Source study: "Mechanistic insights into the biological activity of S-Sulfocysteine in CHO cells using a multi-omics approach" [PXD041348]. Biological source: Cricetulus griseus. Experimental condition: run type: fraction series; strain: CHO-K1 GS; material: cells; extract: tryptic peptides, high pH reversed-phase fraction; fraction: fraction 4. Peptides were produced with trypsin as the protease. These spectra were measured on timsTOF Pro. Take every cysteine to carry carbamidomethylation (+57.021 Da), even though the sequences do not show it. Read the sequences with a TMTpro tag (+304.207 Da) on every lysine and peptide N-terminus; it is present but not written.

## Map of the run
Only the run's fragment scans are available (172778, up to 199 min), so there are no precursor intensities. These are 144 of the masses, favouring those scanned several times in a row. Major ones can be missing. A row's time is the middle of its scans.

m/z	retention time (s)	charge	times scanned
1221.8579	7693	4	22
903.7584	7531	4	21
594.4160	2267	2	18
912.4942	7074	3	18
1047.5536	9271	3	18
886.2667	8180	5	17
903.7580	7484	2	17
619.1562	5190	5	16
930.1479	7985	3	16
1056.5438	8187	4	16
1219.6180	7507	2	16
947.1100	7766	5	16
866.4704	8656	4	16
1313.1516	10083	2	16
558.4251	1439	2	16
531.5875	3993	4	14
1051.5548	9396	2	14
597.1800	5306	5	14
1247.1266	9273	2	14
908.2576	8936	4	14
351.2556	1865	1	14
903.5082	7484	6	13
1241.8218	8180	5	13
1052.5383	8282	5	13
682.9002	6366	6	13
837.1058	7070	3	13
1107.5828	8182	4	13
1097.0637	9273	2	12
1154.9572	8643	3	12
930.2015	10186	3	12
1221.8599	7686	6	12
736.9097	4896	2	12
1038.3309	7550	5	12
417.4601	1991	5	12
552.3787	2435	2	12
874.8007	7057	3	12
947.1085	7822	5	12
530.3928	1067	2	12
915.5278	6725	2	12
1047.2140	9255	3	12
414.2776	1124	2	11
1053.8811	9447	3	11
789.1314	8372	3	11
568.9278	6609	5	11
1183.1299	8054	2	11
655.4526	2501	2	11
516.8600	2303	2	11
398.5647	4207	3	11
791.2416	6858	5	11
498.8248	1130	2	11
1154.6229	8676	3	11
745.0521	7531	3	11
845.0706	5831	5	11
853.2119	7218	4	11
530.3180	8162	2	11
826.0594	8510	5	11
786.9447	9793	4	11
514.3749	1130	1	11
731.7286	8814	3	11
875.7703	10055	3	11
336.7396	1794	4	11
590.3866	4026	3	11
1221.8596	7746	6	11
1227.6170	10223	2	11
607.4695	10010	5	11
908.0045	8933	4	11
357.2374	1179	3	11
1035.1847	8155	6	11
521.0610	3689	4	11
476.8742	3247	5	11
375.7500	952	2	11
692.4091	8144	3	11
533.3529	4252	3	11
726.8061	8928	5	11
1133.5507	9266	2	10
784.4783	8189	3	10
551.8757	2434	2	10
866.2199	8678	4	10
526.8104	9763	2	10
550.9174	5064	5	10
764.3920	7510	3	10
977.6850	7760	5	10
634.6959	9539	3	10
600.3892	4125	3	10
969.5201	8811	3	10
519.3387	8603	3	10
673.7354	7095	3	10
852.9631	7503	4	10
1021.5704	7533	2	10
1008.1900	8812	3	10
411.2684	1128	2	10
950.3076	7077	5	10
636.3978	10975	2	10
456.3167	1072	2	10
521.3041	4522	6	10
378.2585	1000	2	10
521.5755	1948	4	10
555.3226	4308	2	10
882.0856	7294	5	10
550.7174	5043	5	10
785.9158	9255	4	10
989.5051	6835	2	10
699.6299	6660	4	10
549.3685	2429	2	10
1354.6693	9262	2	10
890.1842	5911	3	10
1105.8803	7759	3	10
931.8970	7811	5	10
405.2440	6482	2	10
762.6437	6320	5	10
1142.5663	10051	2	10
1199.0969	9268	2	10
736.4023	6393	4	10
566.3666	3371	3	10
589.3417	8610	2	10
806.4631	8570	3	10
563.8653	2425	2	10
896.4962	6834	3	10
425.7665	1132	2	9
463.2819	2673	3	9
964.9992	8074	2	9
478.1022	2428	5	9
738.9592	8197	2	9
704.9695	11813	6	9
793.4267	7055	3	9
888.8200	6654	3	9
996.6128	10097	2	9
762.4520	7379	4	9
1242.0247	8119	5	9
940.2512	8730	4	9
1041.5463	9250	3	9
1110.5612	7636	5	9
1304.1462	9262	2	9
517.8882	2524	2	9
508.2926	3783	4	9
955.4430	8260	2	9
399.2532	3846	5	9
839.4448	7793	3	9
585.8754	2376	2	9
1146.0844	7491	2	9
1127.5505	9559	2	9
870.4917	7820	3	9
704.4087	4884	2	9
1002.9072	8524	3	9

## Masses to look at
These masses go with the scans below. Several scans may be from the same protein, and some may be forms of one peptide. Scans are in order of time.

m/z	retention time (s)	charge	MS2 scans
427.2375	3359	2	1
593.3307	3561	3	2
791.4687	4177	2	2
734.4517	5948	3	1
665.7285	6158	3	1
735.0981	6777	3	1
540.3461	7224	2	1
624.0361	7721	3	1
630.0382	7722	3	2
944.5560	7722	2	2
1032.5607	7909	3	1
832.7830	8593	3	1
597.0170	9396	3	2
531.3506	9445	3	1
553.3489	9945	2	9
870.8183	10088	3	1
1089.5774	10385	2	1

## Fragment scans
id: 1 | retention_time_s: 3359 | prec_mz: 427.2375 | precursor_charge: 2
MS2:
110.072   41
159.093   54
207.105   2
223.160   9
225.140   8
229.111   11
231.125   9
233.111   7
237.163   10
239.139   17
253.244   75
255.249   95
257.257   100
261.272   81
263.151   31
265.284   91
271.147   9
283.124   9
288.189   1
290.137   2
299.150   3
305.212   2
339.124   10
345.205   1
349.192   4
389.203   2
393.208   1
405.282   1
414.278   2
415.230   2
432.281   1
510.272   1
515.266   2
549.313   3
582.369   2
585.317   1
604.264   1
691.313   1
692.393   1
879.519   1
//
What each peak is: no ion series assigned
Sequence: unknown

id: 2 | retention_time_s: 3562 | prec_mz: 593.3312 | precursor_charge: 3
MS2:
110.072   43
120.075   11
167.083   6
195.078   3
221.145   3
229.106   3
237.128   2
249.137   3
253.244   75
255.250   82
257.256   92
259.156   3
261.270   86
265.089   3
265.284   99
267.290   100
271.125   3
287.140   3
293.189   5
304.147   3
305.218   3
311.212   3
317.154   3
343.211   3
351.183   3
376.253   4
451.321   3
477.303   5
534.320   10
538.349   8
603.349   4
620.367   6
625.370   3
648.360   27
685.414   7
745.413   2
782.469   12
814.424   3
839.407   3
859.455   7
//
What each peak is: 451.321 = y1 +K, 538.349 = y2 +S, 685.414 = y3 +F, 343.211 = y3++, 782.469 = y4 +P, 376.253 = b1 +A, 477.303 = b2 +T, 534.320 = b3 +G, 648.360 = b4 +N, 745.413 = b5 +P, 859.455 = b6 +N, 620.367 = a4, 110.072 = imm H
Sequence: ATGNPNHPFSK
Confidence in the match: 0.99
Competing matches: none in contention

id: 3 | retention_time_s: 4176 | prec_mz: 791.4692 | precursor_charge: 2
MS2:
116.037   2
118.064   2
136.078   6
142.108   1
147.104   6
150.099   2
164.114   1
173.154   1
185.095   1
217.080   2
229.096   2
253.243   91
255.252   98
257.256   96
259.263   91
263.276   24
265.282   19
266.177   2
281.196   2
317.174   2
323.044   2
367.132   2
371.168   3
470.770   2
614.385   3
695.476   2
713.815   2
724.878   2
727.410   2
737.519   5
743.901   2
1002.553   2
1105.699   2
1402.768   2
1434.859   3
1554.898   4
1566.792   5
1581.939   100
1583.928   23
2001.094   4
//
What each peak is: no ion series assigned
Sequence: no peptide assigned

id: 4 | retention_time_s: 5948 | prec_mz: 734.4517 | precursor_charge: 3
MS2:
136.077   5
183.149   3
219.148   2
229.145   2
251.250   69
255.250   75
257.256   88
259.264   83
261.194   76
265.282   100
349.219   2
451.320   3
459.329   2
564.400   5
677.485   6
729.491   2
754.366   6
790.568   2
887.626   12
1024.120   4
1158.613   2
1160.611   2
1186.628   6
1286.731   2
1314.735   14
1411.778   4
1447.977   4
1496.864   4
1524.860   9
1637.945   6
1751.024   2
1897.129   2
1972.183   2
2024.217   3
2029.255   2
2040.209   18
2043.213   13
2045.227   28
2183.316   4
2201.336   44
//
What each peak is: 451.320 = y1 +K, 564.400 = y2 +L, 677.485 = y3 +L, 790.568 = y4 +I, 887.626 = y5 +P, 1447.977 = y7 +KQ, 754.366 = b4, 1314.735 = b6 +KQ, 1411.778 = b7 +P, 1524.860 = b8 +I, 1637.945 = b9 +L, 1751.024 = b10 +L, 1286.731 = a6, 1496.864 = a8, 2201.336 = precursor, 136.077 = imm Y
Sequence: GYNDKQPILLK
Confidence in the match: 0.90
Competing matches: none in contention

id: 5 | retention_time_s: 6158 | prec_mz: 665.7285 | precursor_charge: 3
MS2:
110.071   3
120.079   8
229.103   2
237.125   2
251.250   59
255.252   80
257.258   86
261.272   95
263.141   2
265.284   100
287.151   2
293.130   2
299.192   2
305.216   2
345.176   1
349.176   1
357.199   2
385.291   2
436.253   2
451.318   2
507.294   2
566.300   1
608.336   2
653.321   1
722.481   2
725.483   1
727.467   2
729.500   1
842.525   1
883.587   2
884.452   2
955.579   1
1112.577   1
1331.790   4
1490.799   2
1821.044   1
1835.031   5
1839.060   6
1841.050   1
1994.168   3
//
What each peak is: 451.318 = y1 +K, 436.253 = b1 +M, 507.294 = b2 +A, 608.336 = b3 +T, 884.452 = b5 +FE, 1112.577 = b7 +ID, 120.079 = imm F, 305.216 = tag ion
Sequence: MATFEIDKK
Confidence in the match: 0.90
Competing matches: none in contention

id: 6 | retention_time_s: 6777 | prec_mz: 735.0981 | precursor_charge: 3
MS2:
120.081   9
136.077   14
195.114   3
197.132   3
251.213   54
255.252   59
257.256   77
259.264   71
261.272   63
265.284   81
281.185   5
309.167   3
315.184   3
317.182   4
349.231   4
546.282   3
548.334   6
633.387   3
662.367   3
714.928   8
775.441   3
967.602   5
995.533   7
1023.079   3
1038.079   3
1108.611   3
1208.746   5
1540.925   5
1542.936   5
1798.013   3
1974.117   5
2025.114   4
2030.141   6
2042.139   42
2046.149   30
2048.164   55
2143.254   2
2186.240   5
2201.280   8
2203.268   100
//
What each peak is: 662.367 = y6, 775.441 = y7 +I, 995.533 = y9 +GY, 1108.611 = y10 +L, 1798.013 = y13 +KEQ, 967.602 = b3 +TKE, 548.334 = b4++ +Q, 1208.746 = b5 +L, 633.387 = b6++ +G, 2203.268 = precursor, 120.081 = imm F, 136.077 = imm Y
Sequence: TKEQLGYIVFSGPR
Confidence in the match: 0.90
Competing matches: none in contention

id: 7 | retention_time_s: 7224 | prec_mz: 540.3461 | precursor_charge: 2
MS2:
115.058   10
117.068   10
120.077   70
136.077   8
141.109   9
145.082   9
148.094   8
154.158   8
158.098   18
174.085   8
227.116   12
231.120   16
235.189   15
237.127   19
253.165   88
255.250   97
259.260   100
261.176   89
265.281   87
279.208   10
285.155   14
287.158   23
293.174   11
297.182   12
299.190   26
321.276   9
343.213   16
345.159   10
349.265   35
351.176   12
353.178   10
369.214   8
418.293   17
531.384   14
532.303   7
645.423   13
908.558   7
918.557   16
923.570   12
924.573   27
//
What each peak is: 418.293 = b1 +L, 531.384 = b2 +L, 645.423 = b4 +GG
Sequence: LLGGFLR
Confidence in the match: 0.30
Competing matches: none in contention

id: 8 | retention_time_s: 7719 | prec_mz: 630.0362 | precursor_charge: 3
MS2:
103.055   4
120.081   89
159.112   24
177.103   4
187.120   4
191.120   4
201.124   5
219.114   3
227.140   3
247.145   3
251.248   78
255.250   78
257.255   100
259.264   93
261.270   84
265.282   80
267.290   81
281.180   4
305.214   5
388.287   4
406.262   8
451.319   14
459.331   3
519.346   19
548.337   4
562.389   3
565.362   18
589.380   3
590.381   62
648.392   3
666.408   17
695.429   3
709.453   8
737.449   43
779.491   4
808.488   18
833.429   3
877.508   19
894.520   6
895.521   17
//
What each peak is: 451.319 = y1 +K, 565.362 = y2 +N, 666.408 = y3 +T, 779.491 = y4 +L, 894.520 = y5 +D, 406.262 = b1 +T, 519.346 = b2 +L, 590.381 = b3 +A, 737.449 = b4 +F, 808.488 = b5 +A, 895.521 = b6 +S, 548.337 = y2-NH3, 648.392 = y3-H2O, 877.508 = b6-H2O, 562.389 = a3, 709.453 = a4, 120.081 = imm F, 305.214 = tag ion
Sequence: TLAFASVDLTNK
Confidence in the match: 0.99
Competing matches: none in contention

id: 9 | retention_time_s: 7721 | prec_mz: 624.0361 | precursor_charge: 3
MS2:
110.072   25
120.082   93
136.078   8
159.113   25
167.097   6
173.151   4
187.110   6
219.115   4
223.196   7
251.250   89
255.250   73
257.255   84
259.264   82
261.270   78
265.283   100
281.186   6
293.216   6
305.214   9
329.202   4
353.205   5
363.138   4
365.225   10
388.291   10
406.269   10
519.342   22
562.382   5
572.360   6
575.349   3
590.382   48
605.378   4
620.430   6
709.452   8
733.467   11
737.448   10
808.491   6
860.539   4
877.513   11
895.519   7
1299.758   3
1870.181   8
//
Relative to scan 8, this peptide measures about 18.00 Da lighter. Shared peaks include scan 8's b1, b2, b3, b4, b5 and b6.
What each peak is: 406.269 = b1 +T, 519.342 = b2 +L, 590.382 = b3 +A, 737.448 = b4 +F, 808.491 = b5 +A, 895.519 = b6 +S, 877.513 = b6-H2O, 562.382 = a3, 709.452 = a4, 120.082 = imm F, 305.214 = tag ion
Sequence: TLAFASVDLT[Dehydrated]NK
Confidence in the match: 0.55
Competing matches: TLAFASVD[Dehydrated]LTNK (0.30)
Localization is not certain.

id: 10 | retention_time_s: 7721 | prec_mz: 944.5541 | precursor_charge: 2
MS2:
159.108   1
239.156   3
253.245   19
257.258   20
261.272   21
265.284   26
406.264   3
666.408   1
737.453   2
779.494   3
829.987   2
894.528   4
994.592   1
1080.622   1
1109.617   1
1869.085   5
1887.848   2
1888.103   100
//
Same neutral mass as scan 8, at another charge and at about the same time. The peaks in common include that scan's b1, b4, y3, y4 and y5.
What each peak is: 666.408 = y3 +TNK, 779.494 = y4 +L, 894.528 = y5 +D, 1080.622 = y7 +SV, 406.264 = b1 +T, 737.453 = b4 +LAF, 994.592 = b7 +ASV, 1109.617 = b8 +D, 1888.103 = precursor
Sequence: TLAFASVDLTNK
Confidence in the match: 0.90
Competing matches: none in contention

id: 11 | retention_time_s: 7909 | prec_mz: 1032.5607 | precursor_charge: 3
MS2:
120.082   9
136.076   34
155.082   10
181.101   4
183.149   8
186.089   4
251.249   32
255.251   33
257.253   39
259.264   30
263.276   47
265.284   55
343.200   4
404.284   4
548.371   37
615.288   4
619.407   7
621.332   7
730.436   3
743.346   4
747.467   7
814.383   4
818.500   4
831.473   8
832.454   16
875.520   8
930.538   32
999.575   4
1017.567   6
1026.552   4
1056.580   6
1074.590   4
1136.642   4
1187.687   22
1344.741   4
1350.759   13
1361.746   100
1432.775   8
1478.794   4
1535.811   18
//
What each peak is: 548.371 = y2 +PK, 619.407 = y3 +A, 747.467 = y4 +Q, 818.500 = y5 +A, 875.520 = y6 +G, 1136.642 = y9 +GGF, 1361.746 = y12 +PGA, 1432.775 = y13 +A, 404.284 = b1 +V, 621.332 = b3 +CG, 831.473 = b5 +PI, 930.538 = b6 +V, 1017.567 = b7 +S, 1074.590 = b8 +G, 1187.687 = b9 +L, 1478.794 = b11 +YQ, 1535.811 = b12 +G, 730.436 = y4-NH3, 1056.580 = b8-H2O, 1026.552 = precursor-H2O+++, 155.082 = GP internal, 120.082 = imm F, 136.076 = imm Y
Sequence: VCGPIVSGLYQGAGAPGAGGFGAQAPK
Confidence in the match: 0.99
Competing matches: none in contention

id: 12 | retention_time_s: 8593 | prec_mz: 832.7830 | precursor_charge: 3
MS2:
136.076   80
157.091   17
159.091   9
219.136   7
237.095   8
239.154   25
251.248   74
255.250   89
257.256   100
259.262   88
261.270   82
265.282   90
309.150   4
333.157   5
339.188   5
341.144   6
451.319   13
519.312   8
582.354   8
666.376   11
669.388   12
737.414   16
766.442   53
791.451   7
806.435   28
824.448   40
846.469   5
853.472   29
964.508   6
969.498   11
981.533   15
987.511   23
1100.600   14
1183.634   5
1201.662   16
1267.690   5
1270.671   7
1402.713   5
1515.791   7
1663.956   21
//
What each peak is: 451.319 = y1 +K, 582.354 = y2 +M, 669.388 = y3 +S, 766.442 = y4 +P, 853.472 = y5 +S, 981.533 = y6 +Q, 519.312 = b2 +DV, 666.376 = b3 +F, 737.414 = b4 +A, 824.448 = b5 +S, 987.511 = b6 +Y, 1100.600 = b7 +L, 1201.662 = b8 +T, 1402.713 = b10 +SN, 1515.791 = b11 +I, 964.508 = y6-NH3, 806.435 = b5-H2O, 969.498 = b6-H2O, 1183.634 = b8-H2O, 1270.671 = b9-H2O, 136.076 = imm Y
Sequence: DVFASYLTSNIQSPSMK
Confidence in the match: 0.99
Competing matches: none in contention

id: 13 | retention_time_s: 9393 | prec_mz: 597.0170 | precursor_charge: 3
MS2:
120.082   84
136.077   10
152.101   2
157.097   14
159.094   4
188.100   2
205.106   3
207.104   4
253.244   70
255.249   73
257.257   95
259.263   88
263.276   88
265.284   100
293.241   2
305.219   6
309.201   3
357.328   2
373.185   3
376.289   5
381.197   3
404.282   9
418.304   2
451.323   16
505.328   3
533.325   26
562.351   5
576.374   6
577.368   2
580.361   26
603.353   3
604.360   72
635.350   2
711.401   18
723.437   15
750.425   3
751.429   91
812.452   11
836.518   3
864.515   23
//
What each peak is: 451.323 = y1 +K, 580.361 = y2 +E, 711.401 = y3 +M, 812.452 = y4 +T, 404.282 = b1 +V, 533.325 = b2 +E, 604.360 = b3 +A, 751.429 = b4 +F, 864.515 = b5 +L, 562.351 = y2-H2O, 376.289 = a1, 505.328 = a2, 723.437 = a4, 836.518 = a5, 120.082 = imm F
Sequence: VEAFLLTMEK
Confidence in the match: 0.99
Competing matches: none in contention

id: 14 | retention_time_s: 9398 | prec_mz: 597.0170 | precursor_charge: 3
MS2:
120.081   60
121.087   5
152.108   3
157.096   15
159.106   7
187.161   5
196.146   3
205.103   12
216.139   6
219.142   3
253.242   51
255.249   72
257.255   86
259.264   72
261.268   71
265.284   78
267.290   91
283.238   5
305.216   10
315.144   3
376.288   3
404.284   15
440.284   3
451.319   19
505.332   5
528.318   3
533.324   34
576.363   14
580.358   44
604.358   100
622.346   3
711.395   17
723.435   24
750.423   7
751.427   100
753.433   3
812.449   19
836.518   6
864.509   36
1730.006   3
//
Same precursor as scan 13 and at about the same time. The peaks in common include that scan's b2, b3, b4, b5, y1, y2, y3 and y4.
What each peak is: 451.319 = y1 +K, 580.358 = y2 +E, 711.395 = y3 +M, 812.449 = y4 +T, 404.284 = b1 +V, 533.324 = b2 +E, 604.358 = b3 +A, 751.427 = b4 +F, 864.509 = b5 +L, 376.288 = a1, 505.332 = a2, 576.363 = a3, 723.435 = a4, 836.518 = a5, 120.081 = imm F
Sequence: VEAFLLTMEK
Confidence in the match: 0.99
Competing matches: none in contention

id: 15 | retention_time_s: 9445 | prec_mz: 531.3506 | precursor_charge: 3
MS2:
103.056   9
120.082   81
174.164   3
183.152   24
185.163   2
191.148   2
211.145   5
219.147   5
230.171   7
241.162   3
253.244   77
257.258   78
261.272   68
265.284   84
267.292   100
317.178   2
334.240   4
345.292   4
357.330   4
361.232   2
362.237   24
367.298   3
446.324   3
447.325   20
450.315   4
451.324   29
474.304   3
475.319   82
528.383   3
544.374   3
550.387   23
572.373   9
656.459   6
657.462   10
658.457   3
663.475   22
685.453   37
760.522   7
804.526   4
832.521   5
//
What each peak is: 451.324 = y1 +K, 550.387 = y2 +V, 663.475 = y3 +L, 760.522 = y4 +P, 362.237 = b1 +G, 475.319 = b2 +L, 572.373 = b3 +P, 685.453 = b4 +L, 832.521 = b5 +F, 334.240 = a1, 447.325 = a2, 544.374 = a3, 657.462 = a4, 804.526 = a5, 211.145 = LP internal, 120.082 = imm F
Sequence: GLPLFPLVK
Confidence in the match: 0.99
Competing matches: none in contention

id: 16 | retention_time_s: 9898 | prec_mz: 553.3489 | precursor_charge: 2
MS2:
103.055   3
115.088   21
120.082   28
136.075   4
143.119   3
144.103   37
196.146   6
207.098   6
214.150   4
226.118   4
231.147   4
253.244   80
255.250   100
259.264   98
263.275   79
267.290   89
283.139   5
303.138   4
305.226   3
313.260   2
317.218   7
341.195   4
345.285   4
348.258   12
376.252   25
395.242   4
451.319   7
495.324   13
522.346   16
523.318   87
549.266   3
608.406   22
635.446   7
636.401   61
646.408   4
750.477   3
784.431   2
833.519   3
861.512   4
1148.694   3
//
What each peak is: 376.252 = b1 +A, 523.318 = b2 +F, 636.401 = b3 +I, 861.512 = b5 +PQ, 348.258 = a1, 495.324 = a2, 608.406 = a3, 833.519 = a5, 120.082 = imm F
Sequence: AFIPQLL
Confidence in the match: 0.85
Competing matches: none in contention

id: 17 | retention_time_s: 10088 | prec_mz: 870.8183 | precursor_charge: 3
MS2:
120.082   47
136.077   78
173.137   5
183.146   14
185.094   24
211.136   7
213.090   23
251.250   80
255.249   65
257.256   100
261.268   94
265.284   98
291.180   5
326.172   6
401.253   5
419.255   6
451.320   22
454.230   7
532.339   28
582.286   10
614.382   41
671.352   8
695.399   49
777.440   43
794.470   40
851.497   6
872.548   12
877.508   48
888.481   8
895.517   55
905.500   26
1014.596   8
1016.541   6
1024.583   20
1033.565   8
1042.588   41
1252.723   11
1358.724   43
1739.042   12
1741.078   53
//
What each peak is: 451.320 = y1 +K, 614.382 = y2 +Y, 777.440 = y3 +Y, 905.500 = y4 +Q, 1033.565 = y5 +Q, 1358.724 = y8 +PDL, 419.255 = b1 +N, 532.339 = b2 +L, 695.399 = b3 +Y, 794.470 = b4 +V, 895.517 = b5 +T, 1042.588 = b6 +F, 1252.723 = b8 +PI, 888.481 = y4-NH3, 1016.541 = y5-NH3, 671.352 = y8-NH3++, 877.508 = b5-H2O, 1024.583 = b6-H2O, 1014.596 = a6, 326.172 = IPD internal, 454.230 = PDLQ internal, 582.286 = PDLQQ internal, 120.082 = imm F, 136.077 = imm Y
Sequence: NLYVTFPIPDLQQYYK
Confidence in the match: 0.99
Competing matches: none in contention

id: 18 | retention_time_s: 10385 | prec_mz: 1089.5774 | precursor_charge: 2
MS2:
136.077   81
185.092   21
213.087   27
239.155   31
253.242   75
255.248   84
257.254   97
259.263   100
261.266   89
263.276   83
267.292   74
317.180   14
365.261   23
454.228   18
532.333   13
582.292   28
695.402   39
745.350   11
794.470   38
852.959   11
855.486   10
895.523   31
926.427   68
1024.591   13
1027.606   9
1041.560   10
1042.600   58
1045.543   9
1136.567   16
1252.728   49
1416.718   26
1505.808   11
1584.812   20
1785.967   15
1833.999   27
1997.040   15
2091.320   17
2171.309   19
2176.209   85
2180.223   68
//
Relative to scan 17, this peptide measures about 432.29 Da lighter. Recurring here: scan 17's b2, b3, b4, b5, b6 and b8. Moved by the same mass: scan 17's y8 to 926.427 (y7 here).
What each peak is: 926.427 = y7, 1136.567 = y9 +PI, 532.333 = b2 +NL, 695.402 = b3 +Y, 794.470 = b4 +V, 895.523 = b5 +T, 1042.600 = b6 +F, 1252.728 = b8 +PI, 1833.999 = b13, 1997.040 = b14 +Y, 1024.591 = b6-H2O, 454.228 = PDLQ internal, 745.350 = PDLQQY internal, 136.077 = imm Y
Sequence: NLYVTFPIPDLQQYY
Confidence in the match: 0.99
Competing matches: none in contention

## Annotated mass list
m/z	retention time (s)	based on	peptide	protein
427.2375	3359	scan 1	unlabelled	-
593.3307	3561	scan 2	ATGNPNHPFSK	Ide
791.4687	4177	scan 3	unlabelled	-
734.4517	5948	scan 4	GYNDKQPILLK	Ide
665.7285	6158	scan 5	MATFEIDKK	Ide
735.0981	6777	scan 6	TKEQLGYIVFSGPR	Ide
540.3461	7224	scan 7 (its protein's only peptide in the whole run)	LLGGFLR (only a guess)	Actin-binding LIM protein 1 (G3IFG9), if the peptide is right (rests on one peptide)
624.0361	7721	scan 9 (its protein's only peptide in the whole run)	TLAFASVDLT[Dehydrated]NK (site uncertain)	Acot13 (rests on one peptide)
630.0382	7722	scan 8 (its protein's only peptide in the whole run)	TLAFASVDLTNK	Acot13 (rests on one peptide)
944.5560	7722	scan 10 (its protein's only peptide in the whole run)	TLAFASVDLTNK	Acot13 (rests on one peptide)
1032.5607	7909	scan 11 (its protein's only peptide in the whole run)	VCGPIVSGLYQGAGAPGAGGFGAQAPK	Heat shock 70 kDa protein 1A isoform X2 (A0A9J7J6Y2) (rests on one peptide)
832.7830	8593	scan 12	DVFASYLTSNIQSPSMK	Zinc finger CCHC domain-containing protein 8 (A0A061I7G8)
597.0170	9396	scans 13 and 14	VEAFLLTMEK	Ide
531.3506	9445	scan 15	GLPLFPLVK	Ide
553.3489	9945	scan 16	AFIPQLL	Ide
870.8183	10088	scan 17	NLYVTFPIPDLQQYYK	Ide
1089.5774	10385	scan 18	NLYVTFPIPDLQQYY	Ide

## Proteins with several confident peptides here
- Scans 2, 4, 5, 6, 13, 14, 15, 16, 17 and 18: 9 peptides of Insulin-degrading enzyme (Ide, A0A9J7JGJ6). These scans cover residues 208-218, 313-328, 634-644, 650-658, 715-721, 826-839, 864-873 and 1002-1010 of its 1020 residues.